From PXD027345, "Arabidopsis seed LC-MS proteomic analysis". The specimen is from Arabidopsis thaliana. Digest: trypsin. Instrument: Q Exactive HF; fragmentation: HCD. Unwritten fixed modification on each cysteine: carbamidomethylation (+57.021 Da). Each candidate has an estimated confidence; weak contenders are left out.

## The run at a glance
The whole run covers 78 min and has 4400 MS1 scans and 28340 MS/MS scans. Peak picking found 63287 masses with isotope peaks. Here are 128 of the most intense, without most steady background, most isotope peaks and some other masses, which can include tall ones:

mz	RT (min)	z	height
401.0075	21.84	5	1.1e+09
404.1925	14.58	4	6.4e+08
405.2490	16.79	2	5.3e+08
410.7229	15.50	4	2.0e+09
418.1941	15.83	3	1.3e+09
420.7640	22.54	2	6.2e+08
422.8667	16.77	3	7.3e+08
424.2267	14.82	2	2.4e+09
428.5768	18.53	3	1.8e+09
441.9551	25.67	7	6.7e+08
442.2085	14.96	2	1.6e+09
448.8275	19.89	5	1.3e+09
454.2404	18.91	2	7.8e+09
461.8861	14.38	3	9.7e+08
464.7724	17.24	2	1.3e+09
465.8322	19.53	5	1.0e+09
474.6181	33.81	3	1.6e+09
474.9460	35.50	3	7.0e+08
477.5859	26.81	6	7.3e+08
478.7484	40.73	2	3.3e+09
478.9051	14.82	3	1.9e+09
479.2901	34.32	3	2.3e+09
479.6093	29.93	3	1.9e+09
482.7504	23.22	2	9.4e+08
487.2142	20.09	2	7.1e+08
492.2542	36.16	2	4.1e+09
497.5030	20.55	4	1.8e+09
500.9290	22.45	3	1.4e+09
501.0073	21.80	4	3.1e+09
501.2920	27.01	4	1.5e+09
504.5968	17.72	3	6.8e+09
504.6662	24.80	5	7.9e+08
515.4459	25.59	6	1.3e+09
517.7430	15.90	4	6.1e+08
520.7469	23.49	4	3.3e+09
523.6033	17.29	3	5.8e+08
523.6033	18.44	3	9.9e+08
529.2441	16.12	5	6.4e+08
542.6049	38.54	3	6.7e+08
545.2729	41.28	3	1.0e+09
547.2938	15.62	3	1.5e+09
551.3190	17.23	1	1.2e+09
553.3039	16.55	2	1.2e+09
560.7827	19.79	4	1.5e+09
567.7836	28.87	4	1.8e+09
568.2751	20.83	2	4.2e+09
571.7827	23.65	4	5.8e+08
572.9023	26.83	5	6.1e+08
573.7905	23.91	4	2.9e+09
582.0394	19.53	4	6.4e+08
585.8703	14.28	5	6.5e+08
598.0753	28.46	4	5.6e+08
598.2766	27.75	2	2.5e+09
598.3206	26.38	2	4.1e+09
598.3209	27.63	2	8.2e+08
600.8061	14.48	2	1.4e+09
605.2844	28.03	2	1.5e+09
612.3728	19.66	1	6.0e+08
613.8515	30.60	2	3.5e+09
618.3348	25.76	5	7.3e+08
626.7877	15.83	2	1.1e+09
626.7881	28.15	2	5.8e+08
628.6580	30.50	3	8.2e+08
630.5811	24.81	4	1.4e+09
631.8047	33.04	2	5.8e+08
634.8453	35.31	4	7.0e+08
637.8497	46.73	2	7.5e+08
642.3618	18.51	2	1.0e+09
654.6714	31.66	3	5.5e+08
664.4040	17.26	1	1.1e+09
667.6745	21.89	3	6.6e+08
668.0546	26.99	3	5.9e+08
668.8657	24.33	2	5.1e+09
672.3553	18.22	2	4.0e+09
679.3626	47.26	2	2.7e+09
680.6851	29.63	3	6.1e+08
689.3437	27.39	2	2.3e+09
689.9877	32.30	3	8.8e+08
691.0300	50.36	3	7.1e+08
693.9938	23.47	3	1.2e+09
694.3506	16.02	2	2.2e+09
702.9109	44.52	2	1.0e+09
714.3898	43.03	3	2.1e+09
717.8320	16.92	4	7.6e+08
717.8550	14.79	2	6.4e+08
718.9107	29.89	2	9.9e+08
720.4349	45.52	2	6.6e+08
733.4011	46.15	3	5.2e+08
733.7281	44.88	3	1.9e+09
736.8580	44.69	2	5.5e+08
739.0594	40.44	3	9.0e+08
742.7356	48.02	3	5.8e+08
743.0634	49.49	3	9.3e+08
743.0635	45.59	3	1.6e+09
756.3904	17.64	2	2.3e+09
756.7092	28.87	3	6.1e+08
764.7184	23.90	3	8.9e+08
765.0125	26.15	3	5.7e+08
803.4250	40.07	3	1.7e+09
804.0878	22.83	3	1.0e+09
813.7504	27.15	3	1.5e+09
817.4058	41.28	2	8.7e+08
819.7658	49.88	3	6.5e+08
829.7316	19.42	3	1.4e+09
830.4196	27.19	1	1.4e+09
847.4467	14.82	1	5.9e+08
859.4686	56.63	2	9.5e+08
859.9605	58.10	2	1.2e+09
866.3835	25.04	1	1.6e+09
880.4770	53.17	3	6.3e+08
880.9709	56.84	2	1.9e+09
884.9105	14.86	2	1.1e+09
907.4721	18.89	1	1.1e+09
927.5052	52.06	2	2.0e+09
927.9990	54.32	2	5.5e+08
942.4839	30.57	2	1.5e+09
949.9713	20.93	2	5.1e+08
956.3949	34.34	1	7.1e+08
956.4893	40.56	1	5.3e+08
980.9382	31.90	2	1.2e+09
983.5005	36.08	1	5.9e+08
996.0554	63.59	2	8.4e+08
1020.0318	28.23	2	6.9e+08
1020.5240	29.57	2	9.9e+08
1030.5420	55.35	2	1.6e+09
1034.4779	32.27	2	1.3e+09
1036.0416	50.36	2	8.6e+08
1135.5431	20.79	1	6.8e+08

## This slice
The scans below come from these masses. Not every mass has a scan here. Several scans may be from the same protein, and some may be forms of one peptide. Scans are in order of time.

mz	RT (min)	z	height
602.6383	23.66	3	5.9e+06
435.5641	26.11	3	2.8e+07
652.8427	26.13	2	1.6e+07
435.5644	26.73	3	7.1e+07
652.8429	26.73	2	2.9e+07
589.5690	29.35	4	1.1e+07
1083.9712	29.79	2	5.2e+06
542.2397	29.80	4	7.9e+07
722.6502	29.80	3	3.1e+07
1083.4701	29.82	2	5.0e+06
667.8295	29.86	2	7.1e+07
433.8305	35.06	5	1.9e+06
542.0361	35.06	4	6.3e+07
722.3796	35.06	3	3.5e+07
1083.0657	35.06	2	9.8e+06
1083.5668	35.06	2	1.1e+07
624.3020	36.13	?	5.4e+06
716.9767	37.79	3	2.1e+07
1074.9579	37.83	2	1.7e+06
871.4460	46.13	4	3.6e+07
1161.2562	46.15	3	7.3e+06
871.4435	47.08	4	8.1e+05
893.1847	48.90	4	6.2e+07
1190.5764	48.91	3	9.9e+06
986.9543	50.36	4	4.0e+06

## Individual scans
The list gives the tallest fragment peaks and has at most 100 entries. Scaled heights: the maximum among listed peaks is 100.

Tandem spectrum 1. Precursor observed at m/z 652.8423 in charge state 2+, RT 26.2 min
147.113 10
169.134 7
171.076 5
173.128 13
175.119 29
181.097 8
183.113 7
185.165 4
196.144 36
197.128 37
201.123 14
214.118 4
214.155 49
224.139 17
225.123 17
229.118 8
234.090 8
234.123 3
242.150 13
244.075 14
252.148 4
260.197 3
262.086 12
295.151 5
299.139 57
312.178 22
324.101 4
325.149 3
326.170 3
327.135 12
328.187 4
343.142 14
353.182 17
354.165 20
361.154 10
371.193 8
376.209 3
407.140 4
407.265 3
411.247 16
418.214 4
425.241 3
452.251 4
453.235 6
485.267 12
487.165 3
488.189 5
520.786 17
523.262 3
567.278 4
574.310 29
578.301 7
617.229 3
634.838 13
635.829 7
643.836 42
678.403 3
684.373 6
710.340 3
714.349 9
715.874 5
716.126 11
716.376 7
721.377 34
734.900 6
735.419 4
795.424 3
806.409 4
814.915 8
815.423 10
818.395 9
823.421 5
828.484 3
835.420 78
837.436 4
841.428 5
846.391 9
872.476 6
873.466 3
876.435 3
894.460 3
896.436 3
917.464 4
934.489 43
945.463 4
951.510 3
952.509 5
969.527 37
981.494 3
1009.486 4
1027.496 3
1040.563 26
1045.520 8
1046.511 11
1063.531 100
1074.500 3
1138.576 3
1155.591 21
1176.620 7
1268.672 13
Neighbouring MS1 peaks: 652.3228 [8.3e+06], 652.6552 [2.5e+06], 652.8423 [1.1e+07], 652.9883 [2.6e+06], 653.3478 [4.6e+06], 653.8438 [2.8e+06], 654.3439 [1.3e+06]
Call: QIEVNFYVHR [almost certain, 99%]
Protein: Oil body-associated protein 2A (OBAP2A, Q941A4)
Assignments: 175.119 y1, 201.123 int(EV-CO), 214.118 int(VN), 214.155 a2, 224.139 b2-H2O, 225.123 b2-NH3, 229.118 int(EV), 242.150 b2, 295.151 y2-NH3, 312.178 y2, 353.182 b3-H2O, 354.165 b3-NH3, 371.193 b3, 411.247 y3, 418.214 y6 2+, 452.251 b4-H2O, 453.235 b4-NH3, 523.262 y8-H2O 2+, 567.278 b5-NH3, 574.310 y4, 643.836 precursor-H2O 2+, 714.349 b6-NH3, 721.377 y5, 818.395 y6-NH3, 835.420 y6, 917.464 y7-NH3, 934.489 y7, 1045.520 y8-H2O, 1046.511 y8-NH3, 1063.531 y8, 1176.620 y9

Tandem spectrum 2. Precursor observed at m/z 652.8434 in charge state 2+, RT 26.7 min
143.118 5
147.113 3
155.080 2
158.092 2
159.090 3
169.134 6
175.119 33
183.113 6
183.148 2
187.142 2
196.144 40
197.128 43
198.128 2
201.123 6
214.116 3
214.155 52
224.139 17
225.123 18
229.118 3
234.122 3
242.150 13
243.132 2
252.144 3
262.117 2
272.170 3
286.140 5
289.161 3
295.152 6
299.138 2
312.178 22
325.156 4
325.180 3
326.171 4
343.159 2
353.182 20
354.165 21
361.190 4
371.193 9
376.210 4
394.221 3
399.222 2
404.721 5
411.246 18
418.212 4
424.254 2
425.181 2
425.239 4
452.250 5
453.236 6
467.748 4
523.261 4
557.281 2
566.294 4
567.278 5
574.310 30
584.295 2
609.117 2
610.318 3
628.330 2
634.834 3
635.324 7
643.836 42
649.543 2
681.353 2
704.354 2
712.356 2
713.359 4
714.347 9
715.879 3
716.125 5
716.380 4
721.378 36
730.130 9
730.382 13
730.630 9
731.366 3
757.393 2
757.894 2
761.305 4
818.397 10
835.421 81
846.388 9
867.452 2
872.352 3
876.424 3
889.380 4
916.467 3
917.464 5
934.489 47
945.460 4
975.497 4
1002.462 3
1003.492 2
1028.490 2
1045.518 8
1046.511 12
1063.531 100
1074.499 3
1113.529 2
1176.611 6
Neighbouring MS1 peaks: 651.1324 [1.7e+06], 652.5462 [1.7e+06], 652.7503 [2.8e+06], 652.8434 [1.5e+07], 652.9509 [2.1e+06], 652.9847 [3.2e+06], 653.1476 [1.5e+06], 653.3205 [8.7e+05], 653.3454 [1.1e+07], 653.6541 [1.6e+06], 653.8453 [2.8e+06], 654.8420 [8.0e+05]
Same precursor as scan 1. The peaks in common include scan 1's y3, y4, y5, y6, y6 2+, y7, y8 and y9.
Call: QIEVNFYVHR [almost certain, 99%]
Protein: Oil body-associated protein 2A (OBAP2A, Q941A4)
Assignments: 158.092 y1-NH3, 175.119 y1, 201.123 int(EV-CO), 214.116 int(VN), 214.155 a2, 224.139 b2-H2O, 225.123 b2-NH3, 229.118 int(EV), 234.122 int(NF-CO), 242.150 b2, 243.132 int(IE), 262.117 int(NF), 295.152 y2-NH3, 312.178 y2, 343.159 int(EVN), 353.182 b3-H2O, 354.165 b3-NH3, 361.190 y5 2+, 371.193 b3, 394.221 y3-NH3, 411.246 y3, 418.212 y6 2+, 425.181 int(NFY), 452.250 b4-H2O, 453.236 b4-NH3, 467.748 y7 2+, 523.261 y8-H2O 2+, 557.281 y4-NH3, 566.294 b5-H2O, 567.278 b5-NH3, 574.310 y4, 643.836 precursor-H2O 2+, 704.354 y5-NH3, 713.359 b6-H2O, 714.347 b6-NH3, 721.378 y5, 731.366 b6, 818.397 y6-NH3, 835.421 y6, 876.424 b7-H2O, 917.464 y7-NH3, 934.489 y7, 975.497 b8-H2O, 1045.518 y8-H2O, 1046.511 y8-NH3, 1063.531 y8, 1113.529 b9-NH3, 1176.611 y9

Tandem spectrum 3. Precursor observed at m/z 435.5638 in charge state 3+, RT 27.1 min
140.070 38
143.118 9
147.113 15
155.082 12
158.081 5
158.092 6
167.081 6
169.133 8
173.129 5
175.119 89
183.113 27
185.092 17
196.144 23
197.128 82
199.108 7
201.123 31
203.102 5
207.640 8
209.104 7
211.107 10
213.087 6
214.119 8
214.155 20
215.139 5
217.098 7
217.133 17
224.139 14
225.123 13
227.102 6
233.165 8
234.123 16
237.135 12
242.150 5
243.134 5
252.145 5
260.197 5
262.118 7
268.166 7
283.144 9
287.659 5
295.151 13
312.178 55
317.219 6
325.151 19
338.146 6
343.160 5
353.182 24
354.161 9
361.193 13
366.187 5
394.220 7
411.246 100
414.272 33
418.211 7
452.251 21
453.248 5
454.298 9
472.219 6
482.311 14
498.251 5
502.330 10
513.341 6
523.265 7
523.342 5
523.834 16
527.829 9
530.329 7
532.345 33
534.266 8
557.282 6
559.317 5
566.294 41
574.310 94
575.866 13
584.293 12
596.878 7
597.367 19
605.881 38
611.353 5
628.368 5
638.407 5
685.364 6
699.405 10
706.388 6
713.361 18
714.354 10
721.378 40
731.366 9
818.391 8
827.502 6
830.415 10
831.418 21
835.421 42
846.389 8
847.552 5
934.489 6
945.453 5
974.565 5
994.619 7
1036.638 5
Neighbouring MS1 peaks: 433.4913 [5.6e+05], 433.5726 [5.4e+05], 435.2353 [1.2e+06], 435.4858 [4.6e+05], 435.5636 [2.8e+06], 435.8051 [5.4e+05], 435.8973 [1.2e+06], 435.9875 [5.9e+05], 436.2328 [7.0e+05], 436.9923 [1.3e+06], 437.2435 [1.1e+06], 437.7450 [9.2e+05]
The same neutral mass as scan 1, in a different charge state. Recurring here: that scan's y1, y2, y3, y4, y5, y6, y6 2+ and y7.
Call: QIEVNFYVHR [almost certain, 99%]
Protein: Oil body-associated protein 2A (OBAP2A, Q941A4)
Assignments: 158.092 y1-NH3, 175.119 y1, 214.119 int(VN), 214.155 a2, 215.139 int(IE-CO), 224.139 b2-H2O, 225.123 b2-NH3, 234.123 int(NF-CO), 237.135 int(VH), 242.150 b2, 243.134 int(IE), 262.118 int(NF), 287.659 y4 2+, 295.151 y2-NH3, 312.178 y2, 325.151 int(EVN-H2O), 343.160 int(EVN), 353.182 b3-H2O, 361.193 y5 2+, 394.220 y3-NH3, 411.246 y3, 418.211 y6 2+, 452.251 b4-H2O, 523.265 y8-H2O 2+, 557.282 y4-NH3, 566.294 b5-H2O, 574.310 y4, 713.361 b6-H2O, 721.378 y5, 731.366 b6, 818.391 y6-NH3, 835.421 y6, 934.489 y7

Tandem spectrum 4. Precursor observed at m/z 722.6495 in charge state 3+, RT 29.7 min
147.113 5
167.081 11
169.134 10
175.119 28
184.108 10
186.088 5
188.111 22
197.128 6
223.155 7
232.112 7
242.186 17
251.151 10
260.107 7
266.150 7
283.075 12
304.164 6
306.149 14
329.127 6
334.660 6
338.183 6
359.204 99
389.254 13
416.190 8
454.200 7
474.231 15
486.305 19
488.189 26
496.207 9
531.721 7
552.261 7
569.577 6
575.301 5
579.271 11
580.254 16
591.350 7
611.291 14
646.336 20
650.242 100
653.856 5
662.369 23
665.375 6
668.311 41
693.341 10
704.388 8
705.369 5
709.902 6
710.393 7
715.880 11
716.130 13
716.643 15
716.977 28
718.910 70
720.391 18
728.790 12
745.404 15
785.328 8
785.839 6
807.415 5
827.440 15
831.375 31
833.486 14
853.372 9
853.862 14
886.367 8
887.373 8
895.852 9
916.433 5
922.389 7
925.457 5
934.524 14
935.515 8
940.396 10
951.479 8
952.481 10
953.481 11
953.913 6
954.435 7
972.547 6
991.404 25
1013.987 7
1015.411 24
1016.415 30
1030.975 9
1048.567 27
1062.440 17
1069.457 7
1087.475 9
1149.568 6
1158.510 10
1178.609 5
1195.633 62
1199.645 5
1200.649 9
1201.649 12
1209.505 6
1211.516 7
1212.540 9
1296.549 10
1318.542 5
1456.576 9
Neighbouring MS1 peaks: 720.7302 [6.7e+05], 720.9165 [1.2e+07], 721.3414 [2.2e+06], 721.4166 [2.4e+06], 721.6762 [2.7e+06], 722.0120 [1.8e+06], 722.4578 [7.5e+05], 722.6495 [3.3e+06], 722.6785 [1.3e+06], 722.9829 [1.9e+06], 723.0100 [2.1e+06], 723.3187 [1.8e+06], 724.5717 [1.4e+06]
Call: QMSLHLCSFACYGHDPSR [almost certain, 99%]
Protein: Oil body-associated protein 2A (OBAP2A, Q941A4)
Assignments: 175.119 y1, 232.112 a2, 260.107 b2, 306.149 y5 2+, 329.127 b3-H2O, 334.660 y6 2+, 338.183 int(SLH), 359.204 y3, 416.190 y7 2+, 474.231 y4, 496.207 y8 2+, 531.721 y9 2+, 579.271 b5-H2O, 580.254 b5-NH3, 611.291 y5, 668.311 y6, 693.341 b6-NH3, 716.643 precursor-H2O 3+, 716.977 precursor-NH3 3+, 728.790 y12 2+, 785.328 y13 2+, 831.375 y7, 853.372 b7-NH3, 853.862 y14 2+, 895.852 b15-NH3 2+, 940.396 b8-NH3, 953.913 y16 2+, 991.404 y8, 1062.440 y9, 1087.475 b9-NH3, 1158.510 b10-NH3, 1209.505 y10, 1296.549 y11, 1318.542 b11-NH3, 1456.576 y12

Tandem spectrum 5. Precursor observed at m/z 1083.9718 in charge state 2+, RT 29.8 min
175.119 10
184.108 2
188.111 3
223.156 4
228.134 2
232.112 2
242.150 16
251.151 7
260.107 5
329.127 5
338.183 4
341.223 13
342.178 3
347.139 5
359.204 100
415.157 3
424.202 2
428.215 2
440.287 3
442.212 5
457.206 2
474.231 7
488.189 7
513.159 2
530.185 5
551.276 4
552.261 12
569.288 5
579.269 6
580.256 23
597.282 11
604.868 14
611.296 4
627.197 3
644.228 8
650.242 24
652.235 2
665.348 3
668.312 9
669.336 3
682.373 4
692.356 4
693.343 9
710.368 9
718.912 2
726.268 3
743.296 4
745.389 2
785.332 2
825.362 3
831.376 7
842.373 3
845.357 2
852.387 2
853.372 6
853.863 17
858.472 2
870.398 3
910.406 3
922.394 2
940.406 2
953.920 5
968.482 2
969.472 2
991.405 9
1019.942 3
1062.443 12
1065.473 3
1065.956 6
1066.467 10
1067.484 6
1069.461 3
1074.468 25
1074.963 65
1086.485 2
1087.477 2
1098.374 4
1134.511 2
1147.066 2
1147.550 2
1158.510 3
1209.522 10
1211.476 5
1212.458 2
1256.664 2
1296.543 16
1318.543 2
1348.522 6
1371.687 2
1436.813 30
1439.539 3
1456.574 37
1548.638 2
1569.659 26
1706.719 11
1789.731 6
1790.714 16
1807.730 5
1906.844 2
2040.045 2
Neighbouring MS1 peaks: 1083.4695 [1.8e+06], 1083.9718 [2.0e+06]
Call: QMSLHLCSFACYGHDPSR at M+1 [almost certain, 99%]
Protein: Oil body-associated protein 2A (OBAP2A, Q941A4)
Assignments: 175.119 y1, 223.156 int(LH-CO), 232.112 a2, 251.151 int(LH), 260.107 b2, 329.127 b3-H2O, 338.183 int(SLH), 342.178 y3-NH3, 347.139 b3, 359.204 y3, 442.212 b4-H2O, 457.206 y4-NH3, 474.231 y4, 569.288 a5, 579.269 b5-H2O, 580.256 b5-NH3, 597.282 b5, 611.296 y5, 668.312 y6, 682.373 a6, 692.356 b6-H2O, 693.343 b6-NH3, 710.368 b6, 785.332 y13 2+, 831.376 y7, 845.357 y14-NH3 2+, 852.387 b7-H2O, 853.372 b7-NH3, 853.863 y14 2+, 870.398 b7, 910.406 y15 2+, 940.406 b8-NH3, 953.920 y16 2+, 991.405 y8, 1062.443 y9, 1074.468 precursor-H2O 2+, 1074.963 precursor-NH3 2+, 1086.485 b9-H2O, 1087.477 b9-NH3, 1158.510 b10-NH3, 1209.522 y10, 1296.543 y11, 1318.543 b11-NH3, 1439.539 y12-NH3, 1456.574 y12, 1569.659 y13, 1706.719 y14, 1789.731 b15-H2O, 1790.714 b15-NH3, 1807.730 b15, 1906.844 y16

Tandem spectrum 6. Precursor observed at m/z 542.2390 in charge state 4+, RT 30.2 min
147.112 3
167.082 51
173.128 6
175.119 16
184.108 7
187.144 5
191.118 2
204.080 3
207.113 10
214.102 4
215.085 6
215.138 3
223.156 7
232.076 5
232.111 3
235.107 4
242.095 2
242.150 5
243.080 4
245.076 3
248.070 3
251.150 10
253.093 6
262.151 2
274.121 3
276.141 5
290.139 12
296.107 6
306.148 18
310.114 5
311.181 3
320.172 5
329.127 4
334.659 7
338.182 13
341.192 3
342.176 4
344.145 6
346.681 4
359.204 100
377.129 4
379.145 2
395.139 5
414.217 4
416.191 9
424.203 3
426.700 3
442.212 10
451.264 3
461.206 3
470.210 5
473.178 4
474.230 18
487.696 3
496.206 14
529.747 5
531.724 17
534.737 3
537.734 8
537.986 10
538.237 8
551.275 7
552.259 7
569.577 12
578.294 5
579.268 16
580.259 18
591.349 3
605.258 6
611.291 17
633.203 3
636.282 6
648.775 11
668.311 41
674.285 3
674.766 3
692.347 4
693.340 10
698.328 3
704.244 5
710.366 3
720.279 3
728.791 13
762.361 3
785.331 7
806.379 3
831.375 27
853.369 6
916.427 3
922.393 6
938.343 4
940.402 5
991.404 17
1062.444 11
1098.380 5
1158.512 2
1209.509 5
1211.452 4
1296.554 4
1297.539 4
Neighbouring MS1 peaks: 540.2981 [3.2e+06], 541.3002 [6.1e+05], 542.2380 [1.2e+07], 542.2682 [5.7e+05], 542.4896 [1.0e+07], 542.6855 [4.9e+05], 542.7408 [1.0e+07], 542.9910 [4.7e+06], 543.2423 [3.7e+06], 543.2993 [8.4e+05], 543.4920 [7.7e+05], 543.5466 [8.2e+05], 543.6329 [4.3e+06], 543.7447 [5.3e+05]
The same neutral mass as scan 4, at another charge and at about the same time. The peaks in common include scan 4's y8, y8 2+, y9, y9 2+, y10, y11, y12 2+ and y13 2+.
Call: QMSLHLCSFACYGHDPSR [almost certain, 99%]
Protein: Oil body-associated protein 2A (OBAP2A, Q941A4)
Assignments: 175.119 y1, 204.080 int(AC-CO), 207.113 int(SF-CO), 223.156 int(LH-CO), 232.076 int(AC), 232.111 a2, 235.107 int(SF), 242.095 b2-H2O, 243.080 b2-NH3, 248.070 int(CS), 251.150 int(LH), 253.093 int(HD), 262.151 y2, 274.121 int(LC), 290.139 b5-H2O 2+, 306.148 y5 2+, 310.114 int(GHD), 320.172 int(SLH-H2O), 329.127 b3-H2O, 334.659 y6 2+, 338.182 int(SLH), 341.192 y3-H2O, 342.176 y3-NH3, 346.681 b6-H2O 2+, 359.204 y3, 377.129 int(CSF-H2O), 379.145 int(FAC), 395.139 int(CSF), 416.191 y7 2+, 426.700 b7-H2O 2+, 442.212 b4-H2O, 451.264 int(SLHL), 470.210 b8-H2O 2+, 473.178 int(YGHD), 474.230 y4, 487.696 y8-NH3 2+, 496.206 y8 2+, 531.724 y9 2+, 537.734 precursor-H2O 4+, 537.986 precursor-NH3 4+, 538.237 precursor-NH3 4+ isotope, 569.577 y14 3+, 579.268 b5-H2O, 580.259 b5-NH3, 605.258 y10 2+, 611.291 y5, 636.282 y16 3+, 648.775 y11 2+, 668.311 y6, 693.340 b6-NH3, 710.366 b6, 720.279 y12-NH3 2+, 728.791 y12 2+, 785.331 y13 2+, 831.375 y7, 853.369 b7-NH3, 940.402 b8-NH3, 991.404 y8, 1062.444 y9, 1158.512 b10-NH3, 1209.509 y10, 1296.554 y11

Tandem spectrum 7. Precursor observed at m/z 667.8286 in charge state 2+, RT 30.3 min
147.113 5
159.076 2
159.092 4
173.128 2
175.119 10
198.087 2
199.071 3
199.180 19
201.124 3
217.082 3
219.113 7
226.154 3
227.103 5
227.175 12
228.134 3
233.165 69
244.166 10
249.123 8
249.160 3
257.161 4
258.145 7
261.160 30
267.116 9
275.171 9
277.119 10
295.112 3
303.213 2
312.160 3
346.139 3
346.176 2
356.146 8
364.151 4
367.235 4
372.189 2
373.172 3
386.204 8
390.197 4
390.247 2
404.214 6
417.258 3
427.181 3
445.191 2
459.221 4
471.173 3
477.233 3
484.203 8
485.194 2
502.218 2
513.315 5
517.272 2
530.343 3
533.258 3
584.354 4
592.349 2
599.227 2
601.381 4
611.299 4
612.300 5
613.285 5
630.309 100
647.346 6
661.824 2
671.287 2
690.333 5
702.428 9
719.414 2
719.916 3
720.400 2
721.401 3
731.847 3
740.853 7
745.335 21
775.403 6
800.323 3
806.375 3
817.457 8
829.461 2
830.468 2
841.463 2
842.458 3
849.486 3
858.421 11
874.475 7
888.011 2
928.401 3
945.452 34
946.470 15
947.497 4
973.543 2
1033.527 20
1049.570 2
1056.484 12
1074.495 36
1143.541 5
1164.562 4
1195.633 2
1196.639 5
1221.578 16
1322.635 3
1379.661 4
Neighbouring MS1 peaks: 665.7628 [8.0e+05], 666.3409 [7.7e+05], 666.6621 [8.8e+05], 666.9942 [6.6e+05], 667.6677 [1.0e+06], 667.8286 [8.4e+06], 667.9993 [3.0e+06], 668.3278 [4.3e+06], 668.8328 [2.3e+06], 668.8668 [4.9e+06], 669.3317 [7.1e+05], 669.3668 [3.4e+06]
Call: LFESLDPEEQK [almost certain, 99%]
Protein: Oil body-associated protein 2A (OBAP2A, Q941A4)
Assignments: 147.113 y1, 173.128 int(SL-CO), 199.071 int(ES-H2O), 201.124 int(SL), 217.082 int(ES), 227.103 int(PE), 233.165 a2, 249.123 int(FE-CO), 257.161 y2-H2O, 258.145 y2-NH3, 261.160 b2, 275.171 y2, 277.119 int(FE), 346.139 int(FES-H2O), 356.146 int(PEE), 364.151 int(FES), 372.189 b3-H2O, 373.172 y6 2+, 386.204 y3-H2O, 404.214 y3, 445.191 int(ESLD), 459.221 b4-H2O, 471.173 int(DPEE), 477.233 b4, 484.203 int(PEEQ), 533.258 y4, 612.300 y5-H2O, 613.285 y5-NH3, 630.309 y5, 745.335 y6, 858.421 y7, 945.452 y8, 1056.484 y9-H2O, 1074.495 y9

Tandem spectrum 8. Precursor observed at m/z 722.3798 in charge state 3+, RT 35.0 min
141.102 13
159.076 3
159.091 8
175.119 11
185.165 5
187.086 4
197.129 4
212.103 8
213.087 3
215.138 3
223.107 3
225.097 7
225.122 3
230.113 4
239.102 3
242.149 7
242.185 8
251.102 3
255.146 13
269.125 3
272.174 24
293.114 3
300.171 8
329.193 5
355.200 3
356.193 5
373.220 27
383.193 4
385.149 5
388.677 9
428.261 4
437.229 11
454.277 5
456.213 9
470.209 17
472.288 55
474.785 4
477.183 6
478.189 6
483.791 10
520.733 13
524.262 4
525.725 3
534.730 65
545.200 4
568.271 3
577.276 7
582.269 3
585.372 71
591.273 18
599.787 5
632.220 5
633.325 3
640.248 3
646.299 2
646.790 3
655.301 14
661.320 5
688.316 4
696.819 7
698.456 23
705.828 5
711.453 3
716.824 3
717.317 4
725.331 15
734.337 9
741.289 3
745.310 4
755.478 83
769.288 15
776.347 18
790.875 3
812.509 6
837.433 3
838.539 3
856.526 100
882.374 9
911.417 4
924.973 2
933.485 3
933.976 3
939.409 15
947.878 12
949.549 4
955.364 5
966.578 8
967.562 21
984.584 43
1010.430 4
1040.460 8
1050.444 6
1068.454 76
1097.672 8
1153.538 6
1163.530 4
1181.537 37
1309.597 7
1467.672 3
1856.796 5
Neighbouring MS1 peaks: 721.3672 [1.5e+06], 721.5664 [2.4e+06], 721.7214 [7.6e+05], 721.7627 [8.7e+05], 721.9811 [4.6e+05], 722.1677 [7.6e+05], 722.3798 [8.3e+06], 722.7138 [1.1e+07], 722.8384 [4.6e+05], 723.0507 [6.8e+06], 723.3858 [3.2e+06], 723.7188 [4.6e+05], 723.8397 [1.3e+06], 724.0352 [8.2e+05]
Call: LWHSHDYEIQTGLLVTPR [almost certain, 99%]
Protein: Oil body-associated protein 2A (OBAP2A, Q941A4)
Assignments: 159.076 int(TG), 159.091 imm(W), 175.119 y1, 212.103 int(QT-H2O), 225.097 int(HS), 230.113 int(QT), 242.149 int(IQ), 255.146 y2-NH3, 272.174 y2, 293.114 int(YE), 300.171 b2, 356.193 y3-NH3, 373.220 y3, 388.677 b6 2+, 437.229 b3, 454.277 y4-H2O, 470.209 b7 2+, 472.288 y4, 477.183 int(HSHD), 483.791 y9-H2O 2+, 524.262 b4, 525.725 b8-H2O 2+, 534.730 b8 2+, 545.200 int(HDYE), 582.269 b9-H2O 2+, 585.372 y5, 591.273 b9 2+, 633.325 a5, 646.299 b10-H2O 2+, 646.790 b10-NH3 2+, 655.301 b10 2+, 661.320 b5, 696.819 b11-H2O 2+, 698.456 y6, 705.828 b11 2+, 725.331 b12-H2O 2+, 734.337 b12 2+, 755.478 y7, 776.347 b6, 790.875 b13 2+, 856.526 y8, 911.417 a7, 924.973 y16-NH3 2+, 933.485 y16 2+, 939.409 b7, 966.578 y9-H2O, 967.562 y9-NH3, 984.584 y9, 1040.460 a8, 1050.444 b8-H2O, 1068.454 b8, 1097.672 y10, 1153.538 a9, 1163.530 b9-H2O, 1181.537 b9, 1309.597 b10, 1467.672 b12

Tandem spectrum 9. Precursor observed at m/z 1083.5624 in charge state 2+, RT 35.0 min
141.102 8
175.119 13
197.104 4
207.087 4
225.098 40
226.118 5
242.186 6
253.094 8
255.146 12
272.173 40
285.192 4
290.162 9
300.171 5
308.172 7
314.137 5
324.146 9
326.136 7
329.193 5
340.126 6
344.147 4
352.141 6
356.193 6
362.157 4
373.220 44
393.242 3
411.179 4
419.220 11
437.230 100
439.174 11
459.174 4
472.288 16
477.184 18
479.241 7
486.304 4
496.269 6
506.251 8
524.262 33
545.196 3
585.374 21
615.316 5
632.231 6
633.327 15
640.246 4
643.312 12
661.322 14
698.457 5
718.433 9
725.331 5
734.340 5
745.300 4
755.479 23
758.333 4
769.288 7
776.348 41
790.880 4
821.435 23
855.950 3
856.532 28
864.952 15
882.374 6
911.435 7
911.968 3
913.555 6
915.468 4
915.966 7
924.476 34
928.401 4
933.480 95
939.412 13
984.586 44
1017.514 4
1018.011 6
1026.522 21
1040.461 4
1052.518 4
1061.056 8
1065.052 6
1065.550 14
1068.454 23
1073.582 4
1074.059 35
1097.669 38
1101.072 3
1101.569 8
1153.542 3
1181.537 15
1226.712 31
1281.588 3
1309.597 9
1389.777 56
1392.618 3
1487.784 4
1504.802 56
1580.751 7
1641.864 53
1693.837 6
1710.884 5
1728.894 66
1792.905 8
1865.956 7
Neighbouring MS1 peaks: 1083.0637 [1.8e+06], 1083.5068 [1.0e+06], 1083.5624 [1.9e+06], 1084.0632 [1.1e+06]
Call: LWHSHDYEIQTGLLVTPR at M+1 [almost certain, 99%]
Protein: Oil body-associated protein 2A (OBAP2A, Q941A4)
Assignments: 175.119 y1, 197.104 int(HS-CO), 207.087 int(HS-H2O), 225.098 int(HS), 253.094 int(HD), 255.146 y2-NH3, 272.173 y2, 300.171 b2, 324.146 int(WH), 340.126 int(SHD), 344.147 int(HSH-H2O), 356.193 y3-NH3, 362.157 int(HSH), 373.220 y3, 411.179 int(WHS), 419.220 b3-H2O, 437.230 b3, 472.288 y4, 477.184 int(HSHD), 496.269 a4, 506.251 b4-H2O, 524.262 b4, 585.374 y5, 633.327 a5, 643.312 b5-H2O, 661.322 b5, 698.457 y6, 725.331 b12-H2O 2+, 734.340 b12 2+, 755.479 y7, 758.333 b6-H2O, 776.348 b6, 790.880 b13 2+, 821.435 y14 2+, 855.950 y15-H2O 2+, 856.532 y8, 864.952 y15 2+, 924.476 y16-H2O 2+, 933.480 y16 2+, 939.412 b7, 984.586 y9, 1017.514 y17-H2O 2+, 1018.011 y17-NH3 2+, 1026.522 y17 2+, 1040.461 a8, 1068.454 b8, 1074.059 precursor-H2O 2+, 1097.669 y10, 1153.542 a9, 1181.537 b9, 1226.712 y11, 1309.597 b10, 1389.777 y12, 1487.784 y13-NH3, 1504.802 y13, 1580.751 b13, 1641.864 y14, 1693.837 b14, 1710.884 y15-H2O, 1728.894 y15, 1792.905 b15, 1865.956 y16

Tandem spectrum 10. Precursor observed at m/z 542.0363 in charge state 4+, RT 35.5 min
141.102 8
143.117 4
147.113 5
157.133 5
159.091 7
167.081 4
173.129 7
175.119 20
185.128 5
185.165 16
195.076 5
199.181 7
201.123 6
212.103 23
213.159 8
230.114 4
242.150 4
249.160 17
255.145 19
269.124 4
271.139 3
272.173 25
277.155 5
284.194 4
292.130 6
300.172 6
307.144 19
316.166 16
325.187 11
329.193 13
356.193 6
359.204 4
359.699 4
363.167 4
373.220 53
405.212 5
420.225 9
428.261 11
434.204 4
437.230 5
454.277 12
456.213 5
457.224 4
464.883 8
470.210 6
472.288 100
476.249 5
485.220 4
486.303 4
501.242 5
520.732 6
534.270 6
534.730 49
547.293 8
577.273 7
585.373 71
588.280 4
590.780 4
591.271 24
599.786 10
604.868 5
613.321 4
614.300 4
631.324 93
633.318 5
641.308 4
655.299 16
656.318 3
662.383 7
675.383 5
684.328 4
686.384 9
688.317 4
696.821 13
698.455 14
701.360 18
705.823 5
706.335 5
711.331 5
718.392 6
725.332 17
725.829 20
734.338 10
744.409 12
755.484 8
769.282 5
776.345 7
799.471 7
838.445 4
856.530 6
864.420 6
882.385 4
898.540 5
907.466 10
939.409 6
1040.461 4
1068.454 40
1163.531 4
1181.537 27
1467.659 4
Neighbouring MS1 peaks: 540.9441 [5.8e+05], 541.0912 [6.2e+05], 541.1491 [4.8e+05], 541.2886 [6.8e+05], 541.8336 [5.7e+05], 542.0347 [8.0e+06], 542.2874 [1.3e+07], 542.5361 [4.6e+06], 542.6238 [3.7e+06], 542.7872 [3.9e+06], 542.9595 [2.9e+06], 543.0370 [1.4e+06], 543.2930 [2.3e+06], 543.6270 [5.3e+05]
The same neutral mass as scan 8, at another charge and at about the same time. Recurring here: scan 8's y1, y2, y3, y4, y5, y6, y7 and y8.
Call: LWHSHDYEIQTGLLVTPR [almost certain, 99%]
Protein: Oil body-associated protein 2A (OBAP2A, Q941A4)
Assignments: 159.091 imm(W), 173.129 int(VT-CO), 175.119 y1, 185.165 int(LV-CO), 201.123 int(VT), 212.103 int(QT-H2O), 213.159 int(LV), 230.114 int(QT), 242.150 int(IQ), 255.145 y2-NH3, 272.173 y2, 300.172 b2, 356.193 y3-NH3, 373.220 y3, 437.230 b3, 454.277 y4-H2O, 470.210 b7 2+, 472.288 y4, 534.730 b8 2+, 585.373 y5, 591.271 b9 2+, 655.299 b10 2+, 686.384 y12-H2O 2+, 696.821 b11-H2O 2+, 698.455 y6, 705.823 b11 2+, 725.332 b12-H2O 2+, 725.829 b12-NH3 2+, 734.338 b12 2+, 755.484 y7, 776.345 b6, 856.530 y8, 939.409 b7, 1040.461 a8, 1068.454 b8, 1163.531 b9-H2O, 1181.537 b9, 1467.659 b12

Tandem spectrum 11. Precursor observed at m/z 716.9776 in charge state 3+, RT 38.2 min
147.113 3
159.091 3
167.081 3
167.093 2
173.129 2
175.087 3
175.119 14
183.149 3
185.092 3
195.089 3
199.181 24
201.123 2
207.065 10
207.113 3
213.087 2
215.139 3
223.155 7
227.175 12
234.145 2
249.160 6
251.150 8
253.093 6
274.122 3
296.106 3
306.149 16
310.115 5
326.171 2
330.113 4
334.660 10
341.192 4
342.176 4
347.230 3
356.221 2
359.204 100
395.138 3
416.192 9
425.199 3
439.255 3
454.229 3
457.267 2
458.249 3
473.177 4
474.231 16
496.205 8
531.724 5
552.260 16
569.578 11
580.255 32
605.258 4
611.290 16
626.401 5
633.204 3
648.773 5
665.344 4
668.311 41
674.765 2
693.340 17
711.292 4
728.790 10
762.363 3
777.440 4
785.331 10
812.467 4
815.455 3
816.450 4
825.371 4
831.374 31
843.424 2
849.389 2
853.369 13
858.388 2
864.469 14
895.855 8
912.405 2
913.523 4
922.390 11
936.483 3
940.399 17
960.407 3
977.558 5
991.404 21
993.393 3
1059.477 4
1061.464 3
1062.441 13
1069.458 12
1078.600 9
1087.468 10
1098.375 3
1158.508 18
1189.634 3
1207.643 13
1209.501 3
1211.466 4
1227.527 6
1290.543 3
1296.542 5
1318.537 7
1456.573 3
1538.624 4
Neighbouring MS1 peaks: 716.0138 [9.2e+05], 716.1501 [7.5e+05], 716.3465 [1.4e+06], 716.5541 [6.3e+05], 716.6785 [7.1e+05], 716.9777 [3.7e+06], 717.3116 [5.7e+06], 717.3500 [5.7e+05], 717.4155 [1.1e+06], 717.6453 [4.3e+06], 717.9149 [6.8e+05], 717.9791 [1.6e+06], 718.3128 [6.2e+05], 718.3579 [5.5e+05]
Compared with scan 4, this peptide measures about 17.02 Da lighter. The peaks in common include scan 4's y8 2+, y9, y9 2+, y10, y11, y12, y12 2+ and y13 2+.
Call: [Gln->pyro-Glu]-QMSLHLCSFACYGHDPSR [almost certain, 99%]
Protein: Oil body-associated protein 2A (OBAP2A, Q941A4)
Assignments: 167.081 int(PS-H2O), 167.093 int(GH-CO), 173.129 int(SL-CO), 175.119 y1, 185.092 int(PS), 195.089 int(GH), 201.123 int(SL), 213.087 int(DP), 223.155 int(LH-CO), 251.150 int(LH), 253.093 int(HD), 274.122 int(LC), 306.149 y5 2+, 310.115 int(GHD), 330.113 b3, 334.660 y6 2+, 341.192 y3-H2O, 342.176 y3-NH3, 359.204 y3, 395.138 int(CSF), 416.192 y7 2+, 473.177 int(YGHD), 474.231 y4, 496.205 y8 2+, 531.724 y9 2+, 552.260 a5, 580.255 b5, 605.258 y10 2+, 611.290 y5, 648.773 y11 2+, 665.344 a6, 668.311 y6, 693.340 b6, 711.292 precursor-NH3 3+, 728.790 y12 2+, 785.331 y13 2+, 825.371 a7, 831.374 y7, 853.369 b7, 895.855 b15 2+, 912.405 a8, 922.390 b8-H2O, 940.399 b8, 991.404 y8, 1059.477 a9, 1062.441 y9, 1069.458 b9-H2O, 1087.468 b9, 1158.508 b10, 1209.501 y10, 1290.543 a11, 1296.542 y11, 1318.537 b11, 1456.573 y12, 1538.624 b13

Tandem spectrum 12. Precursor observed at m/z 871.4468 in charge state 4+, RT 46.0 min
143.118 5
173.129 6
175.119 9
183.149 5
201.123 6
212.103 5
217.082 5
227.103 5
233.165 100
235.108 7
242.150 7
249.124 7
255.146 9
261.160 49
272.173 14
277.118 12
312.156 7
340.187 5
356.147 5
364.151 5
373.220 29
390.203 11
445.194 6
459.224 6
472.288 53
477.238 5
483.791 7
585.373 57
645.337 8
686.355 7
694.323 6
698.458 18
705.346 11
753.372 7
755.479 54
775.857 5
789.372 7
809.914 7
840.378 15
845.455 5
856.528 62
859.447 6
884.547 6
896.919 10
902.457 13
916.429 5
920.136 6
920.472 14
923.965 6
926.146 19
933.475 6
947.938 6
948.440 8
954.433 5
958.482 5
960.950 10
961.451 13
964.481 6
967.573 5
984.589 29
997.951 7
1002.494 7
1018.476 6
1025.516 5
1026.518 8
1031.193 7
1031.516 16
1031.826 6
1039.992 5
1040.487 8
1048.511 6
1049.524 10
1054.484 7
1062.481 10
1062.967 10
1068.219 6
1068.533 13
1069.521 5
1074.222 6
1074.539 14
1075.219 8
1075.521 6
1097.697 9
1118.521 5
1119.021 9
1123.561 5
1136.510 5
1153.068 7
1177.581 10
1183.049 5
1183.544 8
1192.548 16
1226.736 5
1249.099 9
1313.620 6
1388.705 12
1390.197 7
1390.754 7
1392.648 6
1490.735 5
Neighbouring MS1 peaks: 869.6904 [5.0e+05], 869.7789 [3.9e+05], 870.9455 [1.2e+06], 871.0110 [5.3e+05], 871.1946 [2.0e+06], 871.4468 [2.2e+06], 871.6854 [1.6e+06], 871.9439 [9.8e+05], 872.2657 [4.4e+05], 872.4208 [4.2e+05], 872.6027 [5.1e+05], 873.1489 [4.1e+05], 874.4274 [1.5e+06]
Call: LFESLDPEEQKLWHSHDYEIQTGLLVTPR at M+2 [almost certain, 99%]
Protein: Oil body-associated protein 2A (OBAP2A, Q941A4)
Assignments: 173.129 int(SL-CO), 175.119 y1, 201.123 int(SL), 217.082 int(ES), 227.103 int(PE), 233.165 a2, 242.150 int(IQ), 249.124 int(FE-CO), 255.146 y2-NH3, 261.160 b2, 272.173 y2, 277.118 int(FE), 356.147 int(PEE), 364.151 int(FES), 373.220 y3, 390.203 b3, 445.194 int(ESLD), 459.224 b4-H2O, 472.288 y4, 477.238 b4, 483.791 y9-H2O 2+, 585.373 y5, 698.458 y6, 705.346 b6, 755.479 y7, 856.528 y8, 926.146 y23 3+, 933.475 y16 2+, 964.481 y24 3+, 984.589 y9, 1026.518 y17 2+, 1031.193 y26 3+, 1074.539 y18-NH3 2+, 1119.021 b18-H2O 2+, 1183.544 b19-H2O 2+, 1192.548 b19 2+, 1249.099 b20 2+, 1388.705 y23 2+

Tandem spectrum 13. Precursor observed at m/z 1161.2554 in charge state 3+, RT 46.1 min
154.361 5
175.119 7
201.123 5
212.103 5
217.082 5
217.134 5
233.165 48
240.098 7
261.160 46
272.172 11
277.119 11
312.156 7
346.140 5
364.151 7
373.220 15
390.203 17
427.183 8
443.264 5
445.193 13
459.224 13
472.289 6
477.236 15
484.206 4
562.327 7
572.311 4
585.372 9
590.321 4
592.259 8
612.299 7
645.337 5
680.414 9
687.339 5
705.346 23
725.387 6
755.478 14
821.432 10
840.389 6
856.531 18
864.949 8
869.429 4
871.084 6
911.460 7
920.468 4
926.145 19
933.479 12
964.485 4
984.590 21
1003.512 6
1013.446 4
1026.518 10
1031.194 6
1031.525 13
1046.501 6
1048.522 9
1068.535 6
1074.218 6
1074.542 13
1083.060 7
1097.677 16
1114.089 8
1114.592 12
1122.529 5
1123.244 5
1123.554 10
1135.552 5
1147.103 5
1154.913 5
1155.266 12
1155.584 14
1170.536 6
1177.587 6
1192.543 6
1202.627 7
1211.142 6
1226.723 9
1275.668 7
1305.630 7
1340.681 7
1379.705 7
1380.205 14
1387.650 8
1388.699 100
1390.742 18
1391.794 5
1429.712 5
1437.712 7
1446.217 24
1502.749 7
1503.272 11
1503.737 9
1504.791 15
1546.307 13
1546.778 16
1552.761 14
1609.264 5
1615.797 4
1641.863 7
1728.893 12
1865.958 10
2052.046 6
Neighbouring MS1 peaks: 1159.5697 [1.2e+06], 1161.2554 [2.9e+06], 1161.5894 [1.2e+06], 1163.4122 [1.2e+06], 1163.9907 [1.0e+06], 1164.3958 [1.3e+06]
Call: LFESLDPEEQKLWHSHDYEIQTGLLVTPR at M+1 [almost certain, 99%]
Protein: Oil body-associated protein 2A (OBAP2A, Q941A4)
Assignments: 175.119 y1, 201.123 int(SL), 217.082 int(ES), 233.165 a2, 261.160 b2, 272.172 y2, 277.119 int(FE), 346.140 int(FES-H2O), 364.151 int(FES), 373.220 y3, 390.203 b3, 445.193 int(ESLD), 459.224 b4-H2O, 472.289 y4, 477.236 b4, 484.206 int(PEEQ), 562.327 a5, 572.311 b5-H2O, 585.372 y5, 590.321 b5, 612.299 int(PEEQK), 687.339 b6-H2O, 705.346 b6, 725.387 int(PEEQKL), 755.478 y7, 821.432 y14 2+, 856.531 y8, 864.949 y15 2+, 911.460 b15-H2O 2+, 933.479 y16 2+, 984.590 y9, 1026.518 y17 2+, 1031.194 y26 3+, 1031.525 y26 3+ isotope, 1046.501 b17 2+, 1074.542 y18-NH3 2+, 1083.060 y18 2+, 1097.677 y10, 1147.103 y19 2+, 1154.913 precursor-H2O 3+, 1155.266 precursor-NH3 3+, 1170.536 b10-H2O, 1192.543 b19 2+, 1202.627 y20-NH3 2+, 1211.142 y20 2+, 1226.723 y11, 1275.668 y21 2+, 1379.705 y23-H2O 2+, 1380.205 y23-NH3 2+, 1388.699 y23 2+, 1429.712 b12, 1437.712 y24-NH3 2+, 1446.217 y24 2+, 1502.749 y25 2+, 1504.791 y13, 1546.307 y26 2+, 1615.797 b13, 1641.863 y14, 1728.893 y15, 1865.958 y16, 2052.046 y17

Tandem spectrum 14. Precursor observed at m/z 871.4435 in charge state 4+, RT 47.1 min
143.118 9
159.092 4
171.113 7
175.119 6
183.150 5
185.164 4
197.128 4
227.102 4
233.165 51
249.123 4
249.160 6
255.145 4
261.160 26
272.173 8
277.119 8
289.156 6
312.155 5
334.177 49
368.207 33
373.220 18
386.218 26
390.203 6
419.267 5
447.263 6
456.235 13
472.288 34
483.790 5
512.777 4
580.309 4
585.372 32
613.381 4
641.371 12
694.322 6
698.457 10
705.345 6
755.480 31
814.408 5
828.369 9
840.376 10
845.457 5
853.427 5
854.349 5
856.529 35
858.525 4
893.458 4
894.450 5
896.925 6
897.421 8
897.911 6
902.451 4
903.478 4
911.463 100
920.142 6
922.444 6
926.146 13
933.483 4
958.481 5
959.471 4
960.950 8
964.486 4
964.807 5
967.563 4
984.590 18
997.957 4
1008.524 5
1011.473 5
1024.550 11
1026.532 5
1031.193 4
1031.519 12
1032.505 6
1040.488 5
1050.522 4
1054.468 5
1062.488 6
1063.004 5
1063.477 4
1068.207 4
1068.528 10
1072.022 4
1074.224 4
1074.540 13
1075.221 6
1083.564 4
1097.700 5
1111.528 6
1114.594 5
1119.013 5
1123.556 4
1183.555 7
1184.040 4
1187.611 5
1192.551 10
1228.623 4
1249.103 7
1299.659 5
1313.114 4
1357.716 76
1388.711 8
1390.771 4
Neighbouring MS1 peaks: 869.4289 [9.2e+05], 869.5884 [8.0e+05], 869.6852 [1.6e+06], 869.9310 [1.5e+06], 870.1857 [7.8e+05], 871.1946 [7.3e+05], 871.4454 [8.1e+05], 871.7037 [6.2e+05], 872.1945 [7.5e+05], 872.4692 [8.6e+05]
Call: LFESLDPEEQKLWHSHDYEIQTGLLVTPR at M+2 [almost certain, 99%]
Protein: Oil body-associated protein 2A (OBAP2A, Q941A4)
Assignments: 159.092 imm(W), 175.119 y1, 233.165 a2, 255.145 y2-NH3, 261.160 b2, 272.173 y2, 373.220 y3, 390.203 b3, 472.288 y4, 483.790 y9-H2O 2+, 585.372 y5, 698.457 y6, 705.345 b6, 755.480 y7, 856.529 y8, 926.146 y23 3+, 933.483 y16 2+, 964.486 y24 3+, 967.563 y9-NH3, 984.590 y9, 1026.532 y17 2+, 1031.193 y26 3+, 1031.519 y26 3+ isotope, 1074.540 y18-NH3 2+, 1119.013 b18-H2O 2+, 1183.555 b19-H2O 2+, 1184.040 b19-NH3 2+, 1192.551 b19 2+, 1249.103 b20 2+, 1313.114 b21 2+, 1388.711 y23 2+

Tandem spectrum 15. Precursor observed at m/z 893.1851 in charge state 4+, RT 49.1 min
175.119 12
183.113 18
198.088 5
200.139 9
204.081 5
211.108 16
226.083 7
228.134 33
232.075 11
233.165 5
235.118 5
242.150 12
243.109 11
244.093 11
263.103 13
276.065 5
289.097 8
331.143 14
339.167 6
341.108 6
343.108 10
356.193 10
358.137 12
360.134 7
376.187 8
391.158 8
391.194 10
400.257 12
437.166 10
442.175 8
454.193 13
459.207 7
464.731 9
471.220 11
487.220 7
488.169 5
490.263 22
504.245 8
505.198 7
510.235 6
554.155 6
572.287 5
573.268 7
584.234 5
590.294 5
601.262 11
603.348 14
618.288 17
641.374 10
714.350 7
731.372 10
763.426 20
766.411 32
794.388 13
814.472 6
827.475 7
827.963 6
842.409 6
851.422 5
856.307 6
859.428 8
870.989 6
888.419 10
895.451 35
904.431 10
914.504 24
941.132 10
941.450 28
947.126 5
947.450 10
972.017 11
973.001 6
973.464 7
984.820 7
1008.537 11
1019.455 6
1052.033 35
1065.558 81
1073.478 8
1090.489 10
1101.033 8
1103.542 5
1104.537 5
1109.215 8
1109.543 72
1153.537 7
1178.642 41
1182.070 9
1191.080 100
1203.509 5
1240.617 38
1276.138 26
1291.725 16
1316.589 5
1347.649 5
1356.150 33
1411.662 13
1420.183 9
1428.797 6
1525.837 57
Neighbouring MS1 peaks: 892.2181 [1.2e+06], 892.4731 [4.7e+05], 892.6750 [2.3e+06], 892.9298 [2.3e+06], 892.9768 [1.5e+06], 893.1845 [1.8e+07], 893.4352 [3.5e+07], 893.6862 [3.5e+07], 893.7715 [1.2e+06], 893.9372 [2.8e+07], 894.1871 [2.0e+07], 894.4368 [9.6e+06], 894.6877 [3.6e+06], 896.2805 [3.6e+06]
Call: LNQDFLQCAVYDCDSSKPHLIGIEYIVSER [almost certain, 99%]
Protein: Oil body-associated protein 2A (OBAP2A, Q941A4)
Assignments: 175.119 y1, 200.139 a2, 204.081 int(CA-CO), 211.108 b2-NH3, 228.134 b2, 232.075 int(CA), 235.118 int(PH), 242.150 int(LQ), 243.109 int(NQ), 244.093 int(QD), 263.103 int(DF), 276.065 int(DC), 289.097 int(QC), 331.143 int(CAV), 339.167 b3-NH3, 356.193 b3, 358.137 int(NQD), 360.134 int(QCA), 376.187 int(DFL), 391.194 y3, 454.193 b4-NH3, 471.220 b4, 490.263 y4, 504.245 int(QDFL), 554.155 int(YDCD), 590.294 a5, 601.262 b5-NH3, 603.348 y5, 618.288 b5, 714.350 b6-NH3, 731.372 b6, 763.426 y13 2+, 766.411 y6, 794.388 y20 3+, 827.475 y14 2+, 842.409 b7-NH3, 859.428 b7, 870.989 y15 2+, 895.451 y7, 904.431 y23 3+, 914.504 y16 2+, 947.126 y24 3+, 972.017 y17 2+, 984.820 y25 3+, 1008.537 y8, 1019.455 b8, 1052.033 y18 2+, 1065.558 y9, 1073.478 b9-NH3, 1090.489 b9, 1101.033 y19-NH3 2+, 1109.543 y19 2+, 1178.642 y10, 1182.070 y20-H2O 2+, 1191.080 y20 2+, 1240.617 y21 2+, 1276.138 y22 2+, 1291.725 y11, 1356.150 y23 2+, 1411.662 y24-NH3 2+, 1420.183 y24 2+, 1428.797 y12, 1525.837 y13

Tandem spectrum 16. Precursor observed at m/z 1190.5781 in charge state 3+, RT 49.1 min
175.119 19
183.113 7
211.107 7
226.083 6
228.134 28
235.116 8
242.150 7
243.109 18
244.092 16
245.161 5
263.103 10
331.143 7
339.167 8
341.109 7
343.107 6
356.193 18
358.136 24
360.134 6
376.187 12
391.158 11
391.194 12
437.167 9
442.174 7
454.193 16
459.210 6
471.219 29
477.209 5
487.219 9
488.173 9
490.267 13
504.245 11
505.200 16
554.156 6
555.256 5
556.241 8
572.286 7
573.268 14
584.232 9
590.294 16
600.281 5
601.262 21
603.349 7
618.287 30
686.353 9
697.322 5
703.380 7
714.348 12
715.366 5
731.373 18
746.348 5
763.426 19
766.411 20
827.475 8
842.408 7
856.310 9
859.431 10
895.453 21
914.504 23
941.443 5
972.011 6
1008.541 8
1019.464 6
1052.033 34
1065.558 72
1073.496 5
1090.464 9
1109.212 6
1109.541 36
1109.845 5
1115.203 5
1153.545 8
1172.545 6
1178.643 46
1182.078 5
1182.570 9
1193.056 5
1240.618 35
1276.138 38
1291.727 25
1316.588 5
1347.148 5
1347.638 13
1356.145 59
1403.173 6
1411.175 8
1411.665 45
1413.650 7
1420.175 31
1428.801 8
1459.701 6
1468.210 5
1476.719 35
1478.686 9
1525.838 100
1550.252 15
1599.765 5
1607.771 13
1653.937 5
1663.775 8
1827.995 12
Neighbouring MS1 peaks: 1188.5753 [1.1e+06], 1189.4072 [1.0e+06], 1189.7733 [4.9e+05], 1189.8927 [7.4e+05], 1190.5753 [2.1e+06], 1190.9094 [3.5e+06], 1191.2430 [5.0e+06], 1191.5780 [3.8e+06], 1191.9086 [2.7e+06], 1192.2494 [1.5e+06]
The same neutral mass as scan 15, at another charge and at about the same time. The peaks in common include that scan's y16 2+, y17 2+, y18 2+, y19 2+, y21 2+, y22 2+, y23 2+ and y24 2+.
Call: LNQDFLQCAVYDCDSSKPHLIGIEYIVSER [almost certain, 99%]
Protein: Oil body-associated protein 2A (OBAP2A, Q941A4)
Assignments: 175.119 y1, 211.107 b2-NH3, 228.134 b2, 242.150 int(LQ), 243.109 int(NQ), 244.092 int(QD), 263.103 int(DF), 331.143 int(CAV), 339.167 b3-NH3, 356.193 b3, 358.136 int(NQD), 360.134 int(QCA), 376.187 int(DFL), 391.194 y3, 454.193 b4-NH3, 471.219 b4, 490.267 y4, 504.245 int(QDFL), 554.156 int(YDCD), 590.294 a5, 600.281 b5-H2O, 601.262 b5-NH3, 603.349 y5, 618.287 b5, 703.380 a6, 714.348 b6-NH3, 731.373 b6, 763.426 y13 2+, 766.411 y6, 827.475 y14 2+, 842.408 b7-NH3, 859.431 b7, 895.453 y7, 914.504 y16 2+, 972.011 y17 2+, 1008.541 y8, 1019.464 b8, 1052.033 y18 2+, 1065.558 y9, 1109.541 y19 2+, 1172.545 b10-NH3, 1178.643 y10, 1182.078 y20-H2O 2+, 1182.570 y20-NH3 2+, 1240.618 y21 2+, 1276.138 y22 2+, 1291.727 y11, 1347.148 y23-H2O 2+, 1347.638 y23-NH3 2+, 1356.145 y23 2+, 1411.175 y24-H2O 2+, 1411.665 y24-NH3 2+, 1420.175 y24 2+, 1468.210 y25-NH3 2+, 1476.719 y25 2+, 1525.838 y13, 1550.252 y26 2+, 1607.771 y27 2+, 1653.937 y14, 1827.995 y16

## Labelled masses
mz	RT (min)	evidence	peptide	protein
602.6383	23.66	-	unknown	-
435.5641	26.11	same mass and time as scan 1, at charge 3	QIEVNFYVHR	OBAP2A
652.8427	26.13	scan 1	QIEVNFYVHR	OBAP2A
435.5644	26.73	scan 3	QIEVNFYVHR	OBAP2A
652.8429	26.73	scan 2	QIEVNFYVHR	OBAP2A
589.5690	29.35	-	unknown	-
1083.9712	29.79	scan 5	QMSLHLCSFACYGHDPSR at M+1	OBAP2A
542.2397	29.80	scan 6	QMSLHLCSFACYGHDPSR	OBAP2A
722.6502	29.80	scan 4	QMSLHLCSFACYGHDPSR	OBAP2A
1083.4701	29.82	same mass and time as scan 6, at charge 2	QMSLHLCSFACYGHDPSR	OBAP2A
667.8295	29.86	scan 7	LFESLDPEEQK	OBAP2A
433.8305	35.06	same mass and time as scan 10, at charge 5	LWHSHDYEIQTGLLVTPR	OBAP2A
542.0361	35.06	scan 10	LWHSHDYEIQTGLLVTPR	OBAP2A
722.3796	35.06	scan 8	LWHSHDYEIQTGLLVTPR	OBAP2A
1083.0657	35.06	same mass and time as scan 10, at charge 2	LWHSHDYEIQTGLLVTPR	OBAP2A
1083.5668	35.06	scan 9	LWHSHDYEIQTGLLVTPR at M+1	OBAP2A
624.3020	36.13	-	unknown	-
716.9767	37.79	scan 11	[Gln->pyro-Glu]-QMSLHLCSFACYGHDPSR	OBAP2A
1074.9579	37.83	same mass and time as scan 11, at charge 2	[Gln->pyro-Glu]-QMSLHLCSFACYGHDPSR	OBAP2A
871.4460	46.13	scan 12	LFESLDPEEQKLWHSHDYEIQTGLLVTPR at M+2	OBAP2A
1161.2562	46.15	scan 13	LFESLDPEEQKLWHSHDYEIQTGLLVTPR at M+1	OBAP2A
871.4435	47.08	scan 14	LFESLDPEEQKLWHSHDYEIQTGLLVTPR at M+2	OBAP2A
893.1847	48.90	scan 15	LNQDFLQCAVYDCDSSKPHLIGIEYIVSER	OBAP2A
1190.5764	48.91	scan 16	LNQDFLQCAVYDCDSSKPHLIGIEYIVSER	OBAP2A
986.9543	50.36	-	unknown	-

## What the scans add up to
- Scans 1, 2, 3, 4, 5, 6, 7, 8, 9, 10, 11, 12, 13, 14, 15 and 16: 6 peptides of Oil body-associated protein 2A (OBAP2A, Q941A4). These scans cover residues 48-134 of its 247 residues.